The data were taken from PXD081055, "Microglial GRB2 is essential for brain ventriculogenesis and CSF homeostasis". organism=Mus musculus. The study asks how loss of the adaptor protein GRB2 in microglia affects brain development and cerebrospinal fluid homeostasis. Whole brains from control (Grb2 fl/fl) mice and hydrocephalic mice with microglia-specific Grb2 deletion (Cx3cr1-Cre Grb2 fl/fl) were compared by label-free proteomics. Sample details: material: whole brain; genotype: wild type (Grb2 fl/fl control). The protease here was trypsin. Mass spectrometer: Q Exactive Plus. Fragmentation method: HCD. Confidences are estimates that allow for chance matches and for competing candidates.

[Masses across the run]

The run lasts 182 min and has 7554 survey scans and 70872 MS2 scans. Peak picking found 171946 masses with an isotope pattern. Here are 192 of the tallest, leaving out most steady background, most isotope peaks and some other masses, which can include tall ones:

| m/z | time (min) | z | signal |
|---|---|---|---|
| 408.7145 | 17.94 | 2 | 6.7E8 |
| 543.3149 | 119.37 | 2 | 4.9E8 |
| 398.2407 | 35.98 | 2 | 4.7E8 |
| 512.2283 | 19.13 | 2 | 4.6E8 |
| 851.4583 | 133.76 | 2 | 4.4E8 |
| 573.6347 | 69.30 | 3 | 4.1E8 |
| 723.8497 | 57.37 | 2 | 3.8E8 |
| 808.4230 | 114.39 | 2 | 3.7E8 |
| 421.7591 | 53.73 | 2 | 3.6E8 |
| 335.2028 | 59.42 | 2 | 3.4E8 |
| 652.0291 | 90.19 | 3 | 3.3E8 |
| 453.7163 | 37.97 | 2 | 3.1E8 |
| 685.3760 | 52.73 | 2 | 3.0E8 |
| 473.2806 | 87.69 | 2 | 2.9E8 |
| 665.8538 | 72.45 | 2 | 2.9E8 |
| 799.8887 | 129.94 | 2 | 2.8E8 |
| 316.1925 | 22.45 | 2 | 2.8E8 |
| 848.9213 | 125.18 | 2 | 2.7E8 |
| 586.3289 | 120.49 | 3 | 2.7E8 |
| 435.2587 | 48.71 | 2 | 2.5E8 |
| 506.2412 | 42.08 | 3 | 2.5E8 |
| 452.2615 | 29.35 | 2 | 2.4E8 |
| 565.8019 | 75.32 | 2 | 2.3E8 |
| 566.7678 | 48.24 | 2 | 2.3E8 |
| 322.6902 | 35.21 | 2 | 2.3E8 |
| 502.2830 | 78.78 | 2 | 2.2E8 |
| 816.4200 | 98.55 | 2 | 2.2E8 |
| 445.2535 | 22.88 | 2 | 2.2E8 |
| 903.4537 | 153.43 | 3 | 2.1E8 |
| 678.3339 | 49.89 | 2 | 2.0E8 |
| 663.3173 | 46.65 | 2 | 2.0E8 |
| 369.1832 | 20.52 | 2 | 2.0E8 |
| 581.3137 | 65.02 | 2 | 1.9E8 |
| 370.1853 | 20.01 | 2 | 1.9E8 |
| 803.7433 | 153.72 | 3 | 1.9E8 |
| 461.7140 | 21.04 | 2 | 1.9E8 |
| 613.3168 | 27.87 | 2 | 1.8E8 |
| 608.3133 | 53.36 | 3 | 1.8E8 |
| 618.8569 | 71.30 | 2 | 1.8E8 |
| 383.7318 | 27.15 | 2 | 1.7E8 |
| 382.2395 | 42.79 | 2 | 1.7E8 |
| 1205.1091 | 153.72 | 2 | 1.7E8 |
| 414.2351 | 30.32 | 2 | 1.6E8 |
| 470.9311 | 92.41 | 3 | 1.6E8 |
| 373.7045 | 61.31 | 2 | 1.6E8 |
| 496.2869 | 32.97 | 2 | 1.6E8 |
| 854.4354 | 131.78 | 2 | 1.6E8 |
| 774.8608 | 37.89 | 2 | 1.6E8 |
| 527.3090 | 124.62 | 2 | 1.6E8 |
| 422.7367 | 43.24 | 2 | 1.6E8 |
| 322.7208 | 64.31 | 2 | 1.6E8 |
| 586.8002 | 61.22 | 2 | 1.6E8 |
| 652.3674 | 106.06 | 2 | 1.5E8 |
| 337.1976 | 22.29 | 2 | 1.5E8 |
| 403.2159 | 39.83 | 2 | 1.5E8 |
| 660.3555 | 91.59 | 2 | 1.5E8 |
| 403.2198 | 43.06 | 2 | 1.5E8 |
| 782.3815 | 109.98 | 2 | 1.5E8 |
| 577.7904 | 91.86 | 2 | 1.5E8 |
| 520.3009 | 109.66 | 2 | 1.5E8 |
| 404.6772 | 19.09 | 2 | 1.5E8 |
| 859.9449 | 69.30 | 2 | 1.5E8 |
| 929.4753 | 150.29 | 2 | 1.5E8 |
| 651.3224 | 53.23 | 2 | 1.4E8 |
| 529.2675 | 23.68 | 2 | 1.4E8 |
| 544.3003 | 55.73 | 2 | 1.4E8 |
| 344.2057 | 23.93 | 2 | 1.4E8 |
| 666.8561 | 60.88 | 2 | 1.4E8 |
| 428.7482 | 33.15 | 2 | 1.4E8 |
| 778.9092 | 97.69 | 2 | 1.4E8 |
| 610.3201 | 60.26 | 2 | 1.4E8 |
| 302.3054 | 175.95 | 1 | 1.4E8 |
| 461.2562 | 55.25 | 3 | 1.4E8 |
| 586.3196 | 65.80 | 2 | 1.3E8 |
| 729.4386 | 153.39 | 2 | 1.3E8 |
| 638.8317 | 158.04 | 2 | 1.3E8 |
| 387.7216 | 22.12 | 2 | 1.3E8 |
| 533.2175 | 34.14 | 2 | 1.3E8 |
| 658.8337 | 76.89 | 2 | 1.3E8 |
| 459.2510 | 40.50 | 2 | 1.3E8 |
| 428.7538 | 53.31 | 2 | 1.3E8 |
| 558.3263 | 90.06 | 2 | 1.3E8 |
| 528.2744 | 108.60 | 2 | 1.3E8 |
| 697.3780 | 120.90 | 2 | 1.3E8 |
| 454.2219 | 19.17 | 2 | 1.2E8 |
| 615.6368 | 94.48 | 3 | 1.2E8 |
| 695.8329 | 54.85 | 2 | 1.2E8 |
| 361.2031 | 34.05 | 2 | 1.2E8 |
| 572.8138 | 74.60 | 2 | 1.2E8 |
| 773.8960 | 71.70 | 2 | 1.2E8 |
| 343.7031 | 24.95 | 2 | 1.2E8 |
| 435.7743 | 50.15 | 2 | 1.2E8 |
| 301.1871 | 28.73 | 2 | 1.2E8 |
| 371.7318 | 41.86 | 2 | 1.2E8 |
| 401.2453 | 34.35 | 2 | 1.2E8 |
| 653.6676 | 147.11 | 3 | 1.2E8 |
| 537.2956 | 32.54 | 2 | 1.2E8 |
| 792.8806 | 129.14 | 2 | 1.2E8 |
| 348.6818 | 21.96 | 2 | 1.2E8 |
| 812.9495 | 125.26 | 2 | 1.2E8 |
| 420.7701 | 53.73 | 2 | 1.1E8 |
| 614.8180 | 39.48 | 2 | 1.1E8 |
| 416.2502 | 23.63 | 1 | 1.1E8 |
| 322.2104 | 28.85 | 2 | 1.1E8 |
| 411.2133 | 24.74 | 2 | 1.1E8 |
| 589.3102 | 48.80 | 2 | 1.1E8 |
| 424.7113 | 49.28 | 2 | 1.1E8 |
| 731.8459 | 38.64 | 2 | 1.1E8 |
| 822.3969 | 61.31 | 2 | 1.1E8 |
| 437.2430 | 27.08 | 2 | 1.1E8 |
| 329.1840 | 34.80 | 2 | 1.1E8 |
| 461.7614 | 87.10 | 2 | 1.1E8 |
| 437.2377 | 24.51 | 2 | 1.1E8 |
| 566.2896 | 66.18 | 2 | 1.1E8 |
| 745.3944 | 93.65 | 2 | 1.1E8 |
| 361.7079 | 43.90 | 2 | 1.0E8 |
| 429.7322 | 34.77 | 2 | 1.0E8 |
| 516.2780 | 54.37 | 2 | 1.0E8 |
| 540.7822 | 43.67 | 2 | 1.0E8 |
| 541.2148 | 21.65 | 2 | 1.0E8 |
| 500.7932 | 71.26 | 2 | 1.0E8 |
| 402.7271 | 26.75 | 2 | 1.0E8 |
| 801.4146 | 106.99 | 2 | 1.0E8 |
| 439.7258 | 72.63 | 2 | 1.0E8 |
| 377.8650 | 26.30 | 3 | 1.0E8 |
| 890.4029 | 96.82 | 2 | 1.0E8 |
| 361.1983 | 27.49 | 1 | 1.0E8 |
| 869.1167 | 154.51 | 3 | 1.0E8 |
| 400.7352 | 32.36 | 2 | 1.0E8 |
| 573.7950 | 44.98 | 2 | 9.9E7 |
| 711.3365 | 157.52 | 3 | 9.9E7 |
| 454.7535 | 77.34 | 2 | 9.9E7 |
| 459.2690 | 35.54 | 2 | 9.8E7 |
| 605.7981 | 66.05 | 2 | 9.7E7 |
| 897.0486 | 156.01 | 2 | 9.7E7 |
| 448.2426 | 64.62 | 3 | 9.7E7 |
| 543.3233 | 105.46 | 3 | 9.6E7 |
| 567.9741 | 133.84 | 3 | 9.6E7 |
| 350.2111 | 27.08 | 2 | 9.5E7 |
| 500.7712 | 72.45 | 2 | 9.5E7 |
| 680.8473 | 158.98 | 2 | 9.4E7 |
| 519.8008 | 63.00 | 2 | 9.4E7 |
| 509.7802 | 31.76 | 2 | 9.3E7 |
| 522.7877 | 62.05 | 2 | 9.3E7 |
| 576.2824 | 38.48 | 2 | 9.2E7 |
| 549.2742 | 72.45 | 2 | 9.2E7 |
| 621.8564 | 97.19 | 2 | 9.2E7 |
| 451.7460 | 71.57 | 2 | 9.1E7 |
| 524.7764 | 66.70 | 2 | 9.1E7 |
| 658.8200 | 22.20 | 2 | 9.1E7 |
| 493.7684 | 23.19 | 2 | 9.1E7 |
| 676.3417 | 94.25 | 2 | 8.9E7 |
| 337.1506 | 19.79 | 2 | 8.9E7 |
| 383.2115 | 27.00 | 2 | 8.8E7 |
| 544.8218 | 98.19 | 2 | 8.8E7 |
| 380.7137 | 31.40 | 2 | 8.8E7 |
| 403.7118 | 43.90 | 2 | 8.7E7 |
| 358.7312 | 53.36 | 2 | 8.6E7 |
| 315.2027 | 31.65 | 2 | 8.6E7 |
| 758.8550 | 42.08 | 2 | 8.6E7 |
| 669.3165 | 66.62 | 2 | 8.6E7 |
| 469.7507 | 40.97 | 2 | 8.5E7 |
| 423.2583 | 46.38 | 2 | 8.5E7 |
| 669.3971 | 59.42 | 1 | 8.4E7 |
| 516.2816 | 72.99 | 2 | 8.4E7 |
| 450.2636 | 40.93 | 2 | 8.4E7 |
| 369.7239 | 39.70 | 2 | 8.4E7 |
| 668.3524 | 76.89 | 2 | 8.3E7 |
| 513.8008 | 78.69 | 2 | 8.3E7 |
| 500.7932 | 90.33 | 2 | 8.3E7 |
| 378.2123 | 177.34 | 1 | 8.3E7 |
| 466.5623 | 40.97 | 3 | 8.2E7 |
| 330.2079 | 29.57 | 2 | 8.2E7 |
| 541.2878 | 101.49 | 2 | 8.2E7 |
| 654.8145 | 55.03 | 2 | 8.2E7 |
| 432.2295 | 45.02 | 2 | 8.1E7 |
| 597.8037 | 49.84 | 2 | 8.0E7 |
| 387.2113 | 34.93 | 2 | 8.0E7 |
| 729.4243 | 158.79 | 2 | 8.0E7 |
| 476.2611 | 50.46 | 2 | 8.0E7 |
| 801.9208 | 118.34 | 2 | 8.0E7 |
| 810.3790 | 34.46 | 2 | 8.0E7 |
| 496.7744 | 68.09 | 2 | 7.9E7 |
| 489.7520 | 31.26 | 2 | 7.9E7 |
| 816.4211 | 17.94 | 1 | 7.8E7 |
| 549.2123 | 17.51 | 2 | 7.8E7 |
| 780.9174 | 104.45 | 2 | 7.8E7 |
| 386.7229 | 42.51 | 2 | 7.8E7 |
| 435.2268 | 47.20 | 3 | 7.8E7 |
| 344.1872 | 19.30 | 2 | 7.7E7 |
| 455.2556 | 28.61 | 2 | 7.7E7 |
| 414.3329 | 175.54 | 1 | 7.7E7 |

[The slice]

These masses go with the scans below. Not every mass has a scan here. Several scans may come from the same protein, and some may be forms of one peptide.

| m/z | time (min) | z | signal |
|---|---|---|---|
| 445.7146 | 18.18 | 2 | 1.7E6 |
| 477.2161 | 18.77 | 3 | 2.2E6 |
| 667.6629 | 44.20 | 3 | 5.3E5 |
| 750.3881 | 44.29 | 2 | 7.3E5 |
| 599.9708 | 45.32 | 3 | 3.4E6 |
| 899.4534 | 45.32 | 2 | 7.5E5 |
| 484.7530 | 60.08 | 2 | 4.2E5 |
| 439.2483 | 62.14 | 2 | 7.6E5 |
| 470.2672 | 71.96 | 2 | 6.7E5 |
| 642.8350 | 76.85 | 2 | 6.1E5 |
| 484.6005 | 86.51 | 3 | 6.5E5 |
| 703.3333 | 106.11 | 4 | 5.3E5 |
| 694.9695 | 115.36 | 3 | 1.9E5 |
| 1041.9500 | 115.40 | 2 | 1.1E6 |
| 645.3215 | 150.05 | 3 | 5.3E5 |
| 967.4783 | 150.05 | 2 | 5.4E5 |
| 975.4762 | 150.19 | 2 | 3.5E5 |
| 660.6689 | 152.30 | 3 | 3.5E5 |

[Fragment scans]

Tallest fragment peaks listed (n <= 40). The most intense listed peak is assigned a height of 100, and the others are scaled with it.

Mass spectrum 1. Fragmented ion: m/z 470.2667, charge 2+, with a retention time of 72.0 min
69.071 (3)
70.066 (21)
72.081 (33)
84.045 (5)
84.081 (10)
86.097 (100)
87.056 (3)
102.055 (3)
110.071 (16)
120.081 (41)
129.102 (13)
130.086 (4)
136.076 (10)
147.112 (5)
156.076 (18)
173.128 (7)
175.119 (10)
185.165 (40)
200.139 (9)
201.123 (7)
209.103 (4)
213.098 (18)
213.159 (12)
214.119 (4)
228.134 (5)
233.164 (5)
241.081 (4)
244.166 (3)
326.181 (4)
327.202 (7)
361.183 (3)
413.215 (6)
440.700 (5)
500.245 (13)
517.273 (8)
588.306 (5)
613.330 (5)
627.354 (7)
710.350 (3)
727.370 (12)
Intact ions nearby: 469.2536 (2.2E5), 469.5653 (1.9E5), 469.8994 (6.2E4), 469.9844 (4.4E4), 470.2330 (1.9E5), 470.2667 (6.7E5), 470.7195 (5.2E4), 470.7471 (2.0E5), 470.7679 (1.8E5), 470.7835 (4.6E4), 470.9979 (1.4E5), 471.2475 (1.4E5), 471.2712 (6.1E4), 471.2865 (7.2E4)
Fragment matches: 156.076 (y1 +H) | 213.098 (y2 +G) | 326.181 (y3 +L) | 413.215 (y4 +S) | 500.245 (y5 +S) | 613.330 (y6 +L) | 727.370 (y7 +N) | 213.159 (b2 +IV) | 327.202 (b3 +N) | 710.350 (y7-17) | 185.165 (a2) | 173.128 (internal LS-28) | 200.139 (internal NL-28) | 201.123 (internal LS) | 214.119 (internal VN) | 228.134 (internal NL) | 72.081 (immonium V) | 86.097 (immonium L/I) | 87.056 (immonium N) | 110.071 (immonium H)
Peptide call: IVNLSSLGH (near certain)
From: Retinol dehydrogenase 11 (Rdh11, Q9QYF1)

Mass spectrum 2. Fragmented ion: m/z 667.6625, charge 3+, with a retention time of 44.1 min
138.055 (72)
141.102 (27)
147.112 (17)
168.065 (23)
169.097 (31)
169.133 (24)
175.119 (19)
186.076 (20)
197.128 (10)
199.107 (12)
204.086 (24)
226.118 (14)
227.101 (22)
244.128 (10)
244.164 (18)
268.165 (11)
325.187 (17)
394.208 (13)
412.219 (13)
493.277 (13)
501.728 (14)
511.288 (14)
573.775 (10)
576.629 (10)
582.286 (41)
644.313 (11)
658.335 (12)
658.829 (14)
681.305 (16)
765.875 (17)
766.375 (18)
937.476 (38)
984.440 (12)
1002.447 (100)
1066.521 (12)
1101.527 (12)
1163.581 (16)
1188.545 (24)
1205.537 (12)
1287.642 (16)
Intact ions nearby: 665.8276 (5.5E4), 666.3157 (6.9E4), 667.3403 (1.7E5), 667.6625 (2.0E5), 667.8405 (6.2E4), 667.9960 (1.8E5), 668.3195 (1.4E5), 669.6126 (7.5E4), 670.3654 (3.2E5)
Fragment matches: no ion series assigned
Peptide call: unknown

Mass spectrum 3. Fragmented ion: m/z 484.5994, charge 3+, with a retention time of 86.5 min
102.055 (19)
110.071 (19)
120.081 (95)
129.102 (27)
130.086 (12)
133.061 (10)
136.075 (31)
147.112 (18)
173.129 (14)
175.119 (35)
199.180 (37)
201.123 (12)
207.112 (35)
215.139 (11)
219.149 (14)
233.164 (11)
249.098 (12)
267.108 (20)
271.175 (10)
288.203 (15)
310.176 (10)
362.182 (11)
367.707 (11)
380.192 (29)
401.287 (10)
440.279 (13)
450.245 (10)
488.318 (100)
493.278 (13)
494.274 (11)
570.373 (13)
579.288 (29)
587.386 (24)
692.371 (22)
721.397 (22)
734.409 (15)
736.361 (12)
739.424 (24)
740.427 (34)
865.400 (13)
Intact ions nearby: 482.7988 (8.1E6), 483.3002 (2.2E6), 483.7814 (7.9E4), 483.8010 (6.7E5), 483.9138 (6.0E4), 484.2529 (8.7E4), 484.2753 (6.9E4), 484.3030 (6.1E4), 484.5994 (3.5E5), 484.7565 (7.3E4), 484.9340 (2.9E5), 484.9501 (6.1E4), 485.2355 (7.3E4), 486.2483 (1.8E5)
Fragment matches: 175.119 (y1 +R) | 288.203 (y2 +L) | 401.287 (y3 +I) | 488.318 (y4 +S) | 587.386 (y5 +V) | 267.108 (b2 +EH) | 380.192 (b3 +L) | 493.278 (b4 +I) | 736.361 (b6 +EN) | 865.400 (b7 +E) | 271.175 (y2-17) | 249.098 (b2-18) | 362.182 (b3-18) | 102.055 (a1) | 110.071 (immonium H)
Peptide call: EHLIENEVSILR (near certain)
From: Serine/threonine-protein kinase DCLK2 (Dclk2, Q6PGN3)

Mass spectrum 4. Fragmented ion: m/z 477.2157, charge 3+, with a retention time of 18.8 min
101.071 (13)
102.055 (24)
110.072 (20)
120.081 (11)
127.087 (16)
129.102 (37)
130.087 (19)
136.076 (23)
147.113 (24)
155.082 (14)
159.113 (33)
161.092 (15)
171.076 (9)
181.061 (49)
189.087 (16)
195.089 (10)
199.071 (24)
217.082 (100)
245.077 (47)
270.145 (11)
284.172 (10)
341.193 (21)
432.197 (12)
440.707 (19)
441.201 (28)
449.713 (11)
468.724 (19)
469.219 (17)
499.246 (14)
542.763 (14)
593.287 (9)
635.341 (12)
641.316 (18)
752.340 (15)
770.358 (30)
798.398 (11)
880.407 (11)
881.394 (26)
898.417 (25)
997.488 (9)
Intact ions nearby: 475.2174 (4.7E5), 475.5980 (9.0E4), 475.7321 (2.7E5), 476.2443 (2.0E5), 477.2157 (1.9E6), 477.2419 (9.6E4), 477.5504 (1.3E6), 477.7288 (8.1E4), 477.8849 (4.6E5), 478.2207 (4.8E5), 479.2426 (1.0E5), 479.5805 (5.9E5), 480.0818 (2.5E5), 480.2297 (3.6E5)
Fragment matches: 147.113 (y1 +K) | 284.172 (y2 +H) | 341.193 (y3 +G) | 641.316 (y5 +YH) | 770.358 (y6 +E) | 898.417 (y7 +Q) | 449.713 (y7^2) | 997.488 (y8 +V) | 499.246 (y8^2) | 542.763 (y9^2 +S) | 593.287 (y10^2 +T) | 245.077 (b2 +DE) | 129.102 (y1-18) | 130.087 (y1-17) | 880.407 (y7-18) | 881.394 (y7-17) | 440.707 (y7-18^2) | 441.201 (y7-17^2) | 217.082 (a2) | 161.092 (internal TS-28) | 171.076 (internal TS-18) | 189.087 (internal TS) | 195.089 (internal HG) | 101.071 (immonium Q) | 102.055 (immonium E) | 110.072 (immonium H) | 136.076 (immonium Y)
Peptide call: DETSVQEYHGHK (near certain)
From: Prolyl endopeptidase (Prep, Q9QUR6)

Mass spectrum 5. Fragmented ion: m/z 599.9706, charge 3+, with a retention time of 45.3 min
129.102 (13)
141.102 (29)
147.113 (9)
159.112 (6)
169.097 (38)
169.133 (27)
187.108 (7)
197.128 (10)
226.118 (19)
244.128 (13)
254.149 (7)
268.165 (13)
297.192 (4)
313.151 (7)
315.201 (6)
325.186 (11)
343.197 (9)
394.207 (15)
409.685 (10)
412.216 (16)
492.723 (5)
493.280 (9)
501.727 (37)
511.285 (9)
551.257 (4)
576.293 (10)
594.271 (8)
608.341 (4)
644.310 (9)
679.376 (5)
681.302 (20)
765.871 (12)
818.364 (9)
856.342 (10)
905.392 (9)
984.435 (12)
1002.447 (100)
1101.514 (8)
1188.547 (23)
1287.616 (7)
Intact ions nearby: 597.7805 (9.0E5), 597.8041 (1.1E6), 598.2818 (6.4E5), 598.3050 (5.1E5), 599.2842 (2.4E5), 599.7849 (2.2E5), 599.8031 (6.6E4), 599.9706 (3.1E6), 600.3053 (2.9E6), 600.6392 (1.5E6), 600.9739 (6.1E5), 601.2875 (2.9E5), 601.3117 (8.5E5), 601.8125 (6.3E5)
Fragment matches: 147.113 (y1 +K) | 594.271 (y6) | 681.302 (y7 +S) | 818.364 (y8 +H) | 409.685 (y8^2) | 905.392 (y9 +S) | 1002.447 (y10 +P) | 501.727 (y10^2) | 1101.514 (y11 +V) | 551.257 (y11^2) | 1188.547 (y12 +S) | 1287.616 (y13 +V) | 644.310 (y13^2) | 765.871 (y16^2 +GSV) | 576.293 (y18^3 +PV) | 169.097 (b2 +AP) | 268.165 (b3 +V) | 325.186 (b4 +G) | 412.216 (b5 +S) | 511.285 (b6 +V) | 129.102 (y1-18) | 244.128 (y2-18) | 984.435 (y10-18) | 492.723 (y10-18^2) | 394.207 (b5-18) | 493.280 (b6-18) | 679.376 (b8-18) | 141.102 (a2) | 297.192 (a4) | 159.112 (internal SV-28) | 169.133 (internal PV-28) | 187.108 (internal SV) | 197.128 (internal PV) | 254.149 (internal PVG) | 343.197 (internal VGSV)
Peptide call: APVGSVVSVPSHSSASSDK (near certain)
From: Arf-GAP domain and FG repeat-containing protein 1 (Agfg1, Q8K2K6)

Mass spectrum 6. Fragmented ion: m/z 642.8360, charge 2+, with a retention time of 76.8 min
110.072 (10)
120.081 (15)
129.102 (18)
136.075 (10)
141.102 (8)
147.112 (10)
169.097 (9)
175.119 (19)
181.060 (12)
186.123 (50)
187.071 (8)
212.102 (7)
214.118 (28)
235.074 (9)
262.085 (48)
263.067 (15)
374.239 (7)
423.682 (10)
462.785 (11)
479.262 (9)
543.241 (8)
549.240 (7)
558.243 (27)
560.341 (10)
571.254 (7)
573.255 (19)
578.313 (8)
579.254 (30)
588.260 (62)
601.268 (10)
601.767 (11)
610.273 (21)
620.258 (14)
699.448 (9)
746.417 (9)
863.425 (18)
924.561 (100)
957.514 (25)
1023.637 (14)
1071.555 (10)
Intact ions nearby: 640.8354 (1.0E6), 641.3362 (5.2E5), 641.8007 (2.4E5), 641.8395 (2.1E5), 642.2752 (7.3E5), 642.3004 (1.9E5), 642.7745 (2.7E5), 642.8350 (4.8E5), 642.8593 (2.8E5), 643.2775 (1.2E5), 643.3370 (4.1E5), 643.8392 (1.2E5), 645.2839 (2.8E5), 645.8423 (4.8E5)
Fragment matches: 147.112 (y1 +K) | 374.239 (y3 +NI) | 560.341 (y5 +SV) | 746.417 (y6 +W) | 957.514 (y8 +PN) | 479.262 (y8^2) | 1071.555 (y9 +N) | 214.118 (b2 +NV) | 129.102 (y1-18) | 186.123 (a2)
Peptide call: NVNPNWSVNIK (near certain)
From: Serine/threonine-protein kinase DCLK2 (Dclk2, Q6PGN3)

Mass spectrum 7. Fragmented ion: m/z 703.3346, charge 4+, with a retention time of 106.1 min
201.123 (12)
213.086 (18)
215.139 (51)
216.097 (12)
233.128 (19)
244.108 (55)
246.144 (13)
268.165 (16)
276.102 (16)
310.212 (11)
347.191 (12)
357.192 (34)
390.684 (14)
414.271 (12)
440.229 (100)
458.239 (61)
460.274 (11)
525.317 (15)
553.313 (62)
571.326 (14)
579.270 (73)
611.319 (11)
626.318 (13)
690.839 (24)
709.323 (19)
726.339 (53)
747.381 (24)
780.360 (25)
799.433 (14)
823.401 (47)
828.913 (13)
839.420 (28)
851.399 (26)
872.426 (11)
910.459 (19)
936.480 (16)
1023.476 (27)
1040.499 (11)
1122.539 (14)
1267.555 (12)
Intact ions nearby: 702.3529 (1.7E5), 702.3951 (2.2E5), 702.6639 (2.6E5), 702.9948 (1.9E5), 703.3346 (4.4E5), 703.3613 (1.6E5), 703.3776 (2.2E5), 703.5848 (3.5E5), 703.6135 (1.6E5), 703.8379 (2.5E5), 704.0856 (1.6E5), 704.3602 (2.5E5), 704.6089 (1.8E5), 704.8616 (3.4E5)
Fragment matches: 799.433 (y7) | 936.480 (y8 +H) | 626.318 (y11^2 +DSI) | 690.839 (y12^2 +E) | 747.381 (y13^2 +I) | 828.913 (y14^2 +Y) | 872.426 (y15^2 +S) | 268.165 (b3 +IGP) | 215.139 (y4-17^2)
Peptide call: IGPYPDYSSSSYIEDSIHHTDSIVK (very likely)
From: Bone morphogenetic protein receptor type-2 (Bmpr2, O35607)

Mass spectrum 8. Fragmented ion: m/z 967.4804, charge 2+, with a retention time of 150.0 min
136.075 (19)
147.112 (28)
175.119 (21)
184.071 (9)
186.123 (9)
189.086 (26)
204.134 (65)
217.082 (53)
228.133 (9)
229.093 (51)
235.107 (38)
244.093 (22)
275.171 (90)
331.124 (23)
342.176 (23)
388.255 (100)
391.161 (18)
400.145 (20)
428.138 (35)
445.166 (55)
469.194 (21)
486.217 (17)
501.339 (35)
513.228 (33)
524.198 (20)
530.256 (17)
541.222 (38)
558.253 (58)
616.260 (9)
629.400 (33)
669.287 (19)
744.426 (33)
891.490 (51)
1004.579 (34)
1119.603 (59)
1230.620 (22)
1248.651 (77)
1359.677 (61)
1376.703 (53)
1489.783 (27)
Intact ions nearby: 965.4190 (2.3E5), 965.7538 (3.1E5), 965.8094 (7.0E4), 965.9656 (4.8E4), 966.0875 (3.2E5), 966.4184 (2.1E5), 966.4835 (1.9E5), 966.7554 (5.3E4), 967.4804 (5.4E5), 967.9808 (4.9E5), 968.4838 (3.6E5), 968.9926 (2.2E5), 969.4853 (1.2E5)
Fragment matches: 147.112 (y1 +K) | 204.134 (y2 +G) | 275.171 (y3 +A) | 388.255 (y4 +L) | 501.339 (y5 +I) | 629.400 (y6 +Q) | 744.426 (y7 +D) | 891.490 (y8 +F) | 1004.579 (y9 +L) | 1119.603 (y10 +D) | 1248.651 (y11 +E) | 1376.703 (y12 +Q) | 1489.783 (y13 +L) | 217.082 (b2 +SE) | 331.124 (b3 +N) | 445.166 (b4 +N) | 558.253 (b5 +L) | 186.123 (y2-18) | 1359.677 (y12-17) | 428.138 (b4-17) | 541.222 (b5-17) | 669.287 (b6-17) | 189.086 (a2) | 530.256 (a5) | 228.133 (internal NL) | 229.093 (internal NN) | 244.093 (internal EN) | 342.176 (internal NNL) | 391.161 (internal FDQ) | 486.217 (internal LQED)
Peptide call: SENNLQEDLFDQILAGK (near certain)
From: Serine/threonine-protein kinase DCLK2 (Dclk2, Q6PGN3)

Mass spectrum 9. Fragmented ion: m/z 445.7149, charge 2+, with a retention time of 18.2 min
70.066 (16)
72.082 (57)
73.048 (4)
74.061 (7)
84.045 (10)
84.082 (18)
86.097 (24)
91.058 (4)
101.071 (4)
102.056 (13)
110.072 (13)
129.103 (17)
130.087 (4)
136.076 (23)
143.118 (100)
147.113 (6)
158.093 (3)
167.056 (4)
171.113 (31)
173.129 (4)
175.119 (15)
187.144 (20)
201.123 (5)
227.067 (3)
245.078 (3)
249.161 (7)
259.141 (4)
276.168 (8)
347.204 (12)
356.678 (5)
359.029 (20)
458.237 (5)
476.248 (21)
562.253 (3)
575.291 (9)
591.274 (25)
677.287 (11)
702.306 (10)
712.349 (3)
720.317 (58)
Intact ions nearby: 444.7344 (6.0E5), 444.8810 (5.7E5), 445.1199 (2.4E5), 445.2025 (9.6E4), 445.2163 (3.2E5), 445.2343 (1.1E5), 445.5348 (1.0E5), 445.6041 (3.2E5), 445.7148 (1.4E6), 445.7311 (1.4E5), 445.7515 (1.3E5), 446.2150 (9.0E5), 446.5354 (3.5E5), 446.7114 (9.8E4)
Fragment matches: 175.119 (y1 +R) | 276.168 (y2 +T) | 347.204 (y3 +A) | 476.248 (y4 +E) | 591.274 (y5 +D) | 720.317 (y6 +E) | 171.113 (b2 +AV) | 158.093 (y1-17) | 259.141 (y2-17) | 458.237 (y4-18) | 702.306 (y6-18) | 143.118 (a2) | 227.067 (internal ED-18) | 245.078 (internal ED) | 72.082 (immonium V) | 74.061 (immonium T) | 84.045 (immonium E-18) | 102.056 (immonium E)
Peptide call: AVEDEATR (near certain)
From: Talin-2 (Tln2, Q71LX4)

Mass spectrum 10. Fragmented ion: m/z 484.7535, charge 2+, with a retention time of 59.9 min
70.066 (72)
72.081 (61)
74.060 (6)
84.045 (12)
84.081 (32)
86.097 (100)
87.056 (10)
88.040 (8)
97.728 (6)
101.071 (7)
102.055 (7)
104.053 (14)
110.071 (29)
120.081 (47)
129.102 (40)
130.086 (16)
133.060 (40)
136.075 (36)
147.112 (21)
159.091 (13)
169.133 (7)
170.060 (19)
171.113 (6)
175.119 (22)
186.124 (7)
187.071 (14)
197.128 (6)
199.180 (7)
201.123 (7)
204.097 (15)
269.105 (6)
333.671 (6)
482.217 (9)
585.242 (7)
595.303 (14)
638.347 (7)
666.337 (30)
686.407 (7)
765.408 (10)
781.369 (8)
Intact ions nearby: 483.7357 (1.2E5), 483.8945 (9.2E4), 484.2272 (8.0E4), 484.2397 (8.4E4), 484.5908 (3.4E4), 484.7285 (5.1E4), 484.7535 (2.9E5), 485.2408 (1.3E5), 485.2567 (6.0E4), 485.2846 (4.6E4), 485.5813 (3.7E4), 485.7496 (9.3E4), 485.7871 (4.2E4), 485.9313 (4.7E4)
Fragment matches: 133.060 (y1 +N) | 204.097 (y2 +A) | 269.105 (b2 +HM) | 482.217 (b5 +GGV) | 595.303 (b6 +L) | 666.337 (b7 +A) | 333.671 (b7^2) | 765.408 (b8 +V) | 187.071 (y2-17) | 638.347 (a7) | 171.113 (internal AV) | 72.081 (immonium V) | 86.097 (immonium L/I) | 87.056 (immonium N) | 104.053 (immonium M) | 110.071 (immonium H)
Peptide call: HMGGVLAVAN (near certain)
From: Prolyl endopeptidase (Prep, Q9QUR6)

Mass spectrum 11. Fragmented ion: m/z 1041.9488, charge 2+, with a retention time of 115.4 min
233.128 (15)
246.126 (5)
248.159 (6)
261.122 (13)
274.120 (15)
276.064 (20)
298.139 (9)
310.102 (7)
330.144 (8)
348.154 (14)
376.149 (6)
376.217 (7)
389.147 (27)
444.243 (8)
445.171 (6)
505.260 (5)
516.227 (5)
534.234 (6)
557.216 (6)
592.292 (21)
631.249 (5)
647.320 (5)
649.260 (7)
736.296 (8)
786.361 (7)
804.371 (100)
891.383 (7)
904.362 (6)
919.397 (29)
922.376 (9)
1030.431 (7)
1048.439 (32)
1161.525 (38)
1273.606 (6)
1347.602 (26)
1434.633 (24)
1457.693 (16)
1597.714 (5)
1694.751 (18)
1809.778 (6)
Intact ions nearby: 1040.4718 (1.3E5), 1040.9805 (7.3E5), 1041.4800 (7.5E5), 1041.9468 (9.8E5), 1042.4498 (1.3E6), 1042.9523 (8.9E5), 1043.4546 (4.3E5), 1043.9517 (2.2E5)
Fragment matches: 248.159 (y2 +TK) | 376.217 (y3 +Q) | 505.260 (y4 +E) | 592.292 (y5 +S) | 804.371 (y7 +PD) | 919.397 (y8 +D) | 1048.439 (y9 +E) | 1161.525 (y10 +L) | 1347.602 (y11 +W) | 1434.633 (y12 +S) | 1694.751 (y14 +PY) | 1809.778 (y15 +D) | 274.120 (b2 +IC[Carbamidomethyl]) | 389.147 (b3 +D) | 649.260 (b5 +PY) | 736.296 (b6 +S) | 922.376 (b7 +W) | 786.361 (y7-18) | 1030.431 (y9-18) | 631.249 (b5-18) | 904.362 (b7-18) | 246.126 (a2) | 233.128 (internal PY-28) | 261.122 (internal PY) | 276.064 (internal C[Carbamidomethyl]D) | 330.144 (internal PYS-18) | 348.154 (internal PYS) | 376.149 (internal DPY) | 534.234 (internal PYSW) | 557.216 (internal PDSEQ) | 647.320 (internal PYSWL)
Peptide call: IC[Carbamidomethyl]DPYSWLEDPDSEQTK (near certain)
From: Prolyl endopeptidase (Prep, Q9QUR6)

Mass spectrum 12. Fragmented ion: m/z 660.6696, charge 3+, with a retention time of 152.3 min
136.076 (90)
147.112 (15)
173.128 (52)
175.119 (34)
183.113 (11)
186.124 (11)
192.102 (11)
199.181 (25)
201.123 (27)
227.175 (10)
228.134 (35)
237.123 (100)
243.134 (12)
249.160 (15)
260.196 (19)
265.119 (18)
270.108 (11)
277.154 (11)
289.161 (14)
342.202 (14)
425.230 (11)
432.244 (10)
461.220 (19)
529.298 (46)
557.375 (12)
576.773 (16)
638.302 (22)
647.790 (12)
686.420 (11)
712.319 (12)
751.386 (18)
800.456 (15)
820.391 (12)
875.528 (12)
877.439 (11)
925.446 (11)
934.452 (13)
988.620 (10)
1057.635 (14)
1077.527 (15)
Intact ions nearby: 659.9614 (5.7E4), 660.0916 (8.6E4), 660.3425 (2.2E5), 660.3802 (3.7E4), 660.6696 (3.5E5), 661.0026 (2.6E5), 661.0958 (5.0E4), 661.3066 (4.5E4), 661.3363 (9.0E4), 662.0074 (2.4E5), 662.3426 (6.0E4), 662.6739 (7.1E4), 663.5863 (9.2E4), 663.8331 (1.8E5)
Fragment matches: 175.119 (y1 +R) | 557.375 (y5) | 686.420 (y6 +E) | 800.456 (y7 +N) | 820.391 (y14^2) | 228.134 (b2 +LN) | 925.446 (y16-17^2)
Peptide call: LNIISNLDC[Carbamidomethyl]VNEVIGIR with a calcium ion in place of two protons (+37.947 Da); the site is not settled (toss-up)
From: Serine/threonine-protein phosphatase 2A 65 kDa regulatory subunit A alpha isoform (Ppp2r1a, Q76MZ3) (or a close relative), if the peptide is right

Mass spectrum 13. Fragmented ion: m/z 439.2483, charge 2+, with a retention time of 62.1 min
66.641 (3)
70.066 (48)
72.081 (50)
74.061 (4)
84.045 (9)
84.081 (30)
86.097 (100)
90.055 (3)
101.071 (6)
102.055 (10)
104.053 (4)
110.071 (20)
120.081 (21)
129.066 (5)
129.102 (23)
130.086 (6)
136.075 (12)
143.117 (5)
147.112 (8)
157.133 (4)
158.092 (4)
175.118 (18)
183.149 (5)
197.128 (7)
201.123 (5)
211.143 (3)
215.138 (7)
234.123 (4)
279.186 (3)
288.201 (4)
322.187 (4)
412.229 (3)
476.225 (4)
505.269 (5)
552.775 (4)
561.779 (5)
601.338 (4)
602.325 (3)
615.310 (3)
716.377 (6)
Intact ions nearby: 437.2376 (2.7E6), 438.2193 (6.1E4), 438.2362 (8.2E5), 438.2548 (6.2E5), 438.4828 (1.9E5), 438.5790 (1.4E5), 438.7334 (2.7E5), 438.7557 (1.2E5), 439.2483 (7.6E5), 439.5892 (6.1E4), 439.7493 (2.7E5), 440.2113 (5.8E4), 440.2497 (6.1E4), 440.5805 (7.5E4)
Fragment matches: 175.118 (y1 +R) | 288.201 (y2 +L) | 602.325 (y5 +DAQ) | 158.092 (y1-17) | 84.045 (immonium Q-17) | 84.081 (immonium K-17) | 86.097 (immonium L/I) | 101.071 (immonium Q) | 120.081 (immonium F)
Peptide call: KFDAQLR (very likely)
From: 3'-5' exoribonuclease HELZ2 (Helz2, E9QAM5)

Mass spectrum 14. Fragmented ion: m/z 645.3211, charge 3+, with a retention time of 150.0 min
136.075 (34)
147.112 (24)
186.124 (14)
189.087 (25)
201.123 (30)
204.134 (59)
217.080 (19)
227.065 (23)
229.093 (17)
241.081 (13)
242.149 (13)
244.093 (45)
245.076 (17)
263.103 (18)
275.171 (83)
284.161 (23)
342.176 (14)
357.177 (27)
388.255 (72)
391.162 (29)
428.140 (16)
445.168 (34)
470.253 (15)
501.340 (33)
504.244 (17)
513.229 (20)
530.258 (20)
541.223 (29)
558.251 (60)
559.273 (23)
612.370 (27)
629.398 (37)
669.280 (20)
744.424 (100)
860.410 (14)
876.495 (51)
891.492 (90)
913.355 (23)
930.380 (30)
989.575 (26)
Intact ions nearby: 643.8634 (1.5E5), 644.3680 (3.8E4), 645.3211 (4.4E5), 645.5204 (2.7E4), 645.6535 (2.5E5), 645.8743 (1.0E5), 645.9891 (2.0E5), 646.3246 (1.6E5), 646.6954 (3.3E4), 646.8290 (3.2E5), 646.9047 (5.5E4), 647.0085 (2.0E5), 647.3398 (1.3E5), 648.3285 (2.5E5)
The same neutral mass as scan 8, at another charge and at about the same time. Recurring here: scan 8's y1, y2, y3, y4, y5, y6, y7 and y8.
Fragment matches: 147.112 (y1 +K) | 204.134 (y2 +G) | 275.171 (y3 +A) | 388.255 (y4 +L) | 501.340 (y5 +I) | 629.398 (y6 +Q) | 744.424 (y7 +D) | 891.492 (y8 +F) | 217.080 (b2 +SE) | 445.168 (b4 +NN) | 558.251 (b5 +L) | 930.380 (b8 +QED) | 186.124 (y2-18) | 612.370 (y6-17) | 428.140 (b4-17) | 541.223 (b5-17) | 669.280 (b6-17) | 913.355 (b8-17) | 189.087 (a2) | 530.258 (a5) | 227.065 (internal ED-18) | 229.093 (internal NN) | 242.149 (internal LQ) | 244.093 (internal EN) | 245.076 (internal ED) | 263.103 (internal FD) | 342.176 (internal NNL) | 357.177 (internal DQI) | 391.162 (internal FDQ) | 504.244 (internal LFDQ)
Peptide call: SENNLQEDLFDQILAGK (near certain)
From: Serine/threonine-protein kinase DCLK2 (Dclk2, Q6PGN3)

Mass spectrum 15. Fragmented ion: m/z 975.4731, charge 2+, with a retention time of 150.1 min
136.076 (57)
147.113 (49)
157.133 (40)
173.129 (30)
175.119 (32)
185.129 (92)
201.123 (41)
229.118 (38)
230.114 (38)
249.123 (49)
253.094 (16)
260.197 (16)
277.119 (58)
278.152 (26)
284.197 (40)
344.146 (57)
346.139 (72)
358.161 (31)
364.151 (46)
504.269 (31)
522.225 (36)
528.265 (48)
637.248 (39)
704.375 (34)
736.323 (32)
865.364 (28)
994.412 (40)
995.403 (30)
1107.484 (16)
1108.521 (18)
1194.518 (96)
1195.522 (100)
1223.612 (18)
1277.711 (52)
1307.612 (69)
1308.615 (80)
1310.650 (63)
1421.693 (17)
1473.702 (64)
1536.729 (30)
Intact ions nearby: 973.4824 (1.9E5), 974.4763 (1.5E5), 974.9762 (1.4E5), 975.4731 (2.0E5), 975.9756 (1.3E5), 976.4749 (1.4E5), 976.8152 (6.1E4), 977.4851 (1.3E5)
Fragment matches: 147.113 (y1 +K) | 260.197 (y2 +I) | 504.269 (y4 +ED) | 704.375 (y6 +SI) | 1223.612 (y10) | 1310.650 (y11 +S) | 1473.702 (y12 +Y) | 277.119 (b2 +FE) | 364.151 (b3 +S) | 346.139 (b3-18) | 249.123 (a2) | 358.161 (internal IED) | 136.076 (immonium Y)
Peptide call: FESIYSDYLQSIEDIK (near certain)
From: RB1-inducible coiled-coil protein 1 (Rb1cc1, Q9ESK9)

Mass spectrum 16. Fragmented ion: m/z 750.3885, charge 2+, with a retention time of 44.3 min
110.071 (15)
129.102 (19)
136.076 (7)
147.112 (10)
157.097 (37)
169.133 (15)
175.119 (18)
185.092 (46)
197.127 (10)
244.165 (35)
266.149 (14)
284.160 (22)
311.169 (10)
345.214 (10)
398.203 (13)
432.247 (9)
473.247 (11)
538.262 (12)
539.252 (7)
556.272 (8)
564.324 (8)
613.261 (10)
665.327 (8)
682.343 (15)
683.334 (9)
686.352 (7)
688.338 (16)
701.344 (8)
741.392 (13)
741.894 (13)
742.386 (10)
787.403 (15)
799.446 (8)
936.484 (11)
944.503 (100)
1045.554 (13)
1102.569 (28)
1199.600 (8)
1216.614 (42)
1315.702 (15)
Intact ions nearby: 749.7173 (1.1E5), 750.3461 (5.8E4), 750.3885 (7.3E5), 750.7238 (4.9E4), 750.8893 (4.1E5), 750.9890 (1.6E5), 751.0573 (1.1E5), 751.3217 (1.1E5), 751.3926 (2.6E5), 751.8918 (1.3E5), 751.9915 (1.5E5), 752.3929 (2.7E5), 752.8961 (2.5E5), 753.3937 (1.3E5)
Fragment matches: 147.112 (y1 +K) | 244.165 (y2 +P) | 345.214 (y3 +T) | 432.247 (y4 +S) | 944.503 (y9) | 1045.554 (y10 +T) | 1102.569 (y11 +G) | 1216.614 (y12 +N) | 185.092 (b2 +SP) | 284.160 (b3 +V) | 398.203 (b4 +N) | 556.272 (b6 +GT) | 129.102 (y1-18) | 266.149 (b3-18) | 538.262 (b6-18) | 157.097 (a2) | 169.133 (internal PV-28) | 197.127 (internal PV) | 311.169 (internal PVN)
Peptide call: SPVNGTPSSQLSTPK (near certain)
From: a variant or close relative of Serine/threonine-protein kinase DCLK2 (Dclk2, Q6PGN3)

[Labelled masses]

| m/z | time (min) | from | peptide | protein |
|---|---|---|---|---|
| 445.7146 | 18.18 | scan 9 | AVEDEATR | Tln2 |
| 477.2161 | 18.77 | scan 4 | DETSVQEYHGHK | Prep |
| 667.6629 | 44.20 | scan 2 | unassigned | - |
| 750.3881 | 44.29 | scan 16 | SPVNGTPSSQLSTPK | a variant or close relative of Dclk2 |
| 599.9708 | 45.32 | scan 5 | APVGSVVSVPSHSSASSDK | Agfg1 |
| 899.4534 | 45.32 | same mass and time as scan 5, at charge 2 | APVGSVVSVPSHSSASSDK | Agfg1 |
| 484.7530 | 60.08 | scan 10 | HMGGVLAVAN | Prep |
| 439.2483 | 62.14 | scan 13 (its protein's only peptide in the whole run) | KFDAQLR | Helz2 (rests on one peptide) |
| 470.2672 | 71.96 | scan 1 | IVNLSSLGH | Rdh11 |
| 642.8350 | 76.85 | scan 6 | NVNPNWSVNIK | Dclk2 |
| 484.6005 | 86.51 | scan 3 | EHLIENEVSILR | Dclk2 |
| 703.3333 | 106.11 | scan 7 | IGPYPDYSSSSYIEDSIHHTDSIVK | Bmpr2 |
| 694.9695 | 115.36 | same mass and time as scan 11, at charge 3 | IC[Carbamidomethyl]DPYSWLEDPDSEQTK | Prep |
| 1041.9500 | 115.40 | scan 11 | IC[Carbamidomethyl]DPYSWLEDPDSEQTK | Prep |
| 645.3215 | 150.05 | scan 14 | SENNLQEDLFDQILAGK | Dclk2 |
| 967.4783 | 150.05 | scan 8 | SENNLQEDLFDQILAGK | Dclk2 |
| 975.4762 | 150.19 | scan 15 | FESIYSDYLQSIEDIK | Rb1cc1 |
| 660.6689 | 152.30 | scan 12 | LNIISNLDC[Carbamidomethyl]VNEVIGIR with a calcium ion in place of two protons (+37.947 Da); the site is not settled (only a guess) | Ppp2r1a (or a close relative), if the peptide is right |

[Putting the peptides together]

- Scans 3, 6, 8, 14 and 16: 4 peptides of Serine/threonine-protein kinase DCLK2 (Dclk2, Q6PGN3) or of its close relatives.
- Scans 4, 10 and 11: 3 peptides of Prolyl endopeptidase (Prep, Q9QUR6). These scans cover residues 12-40 and 494-503 of its 710 residues.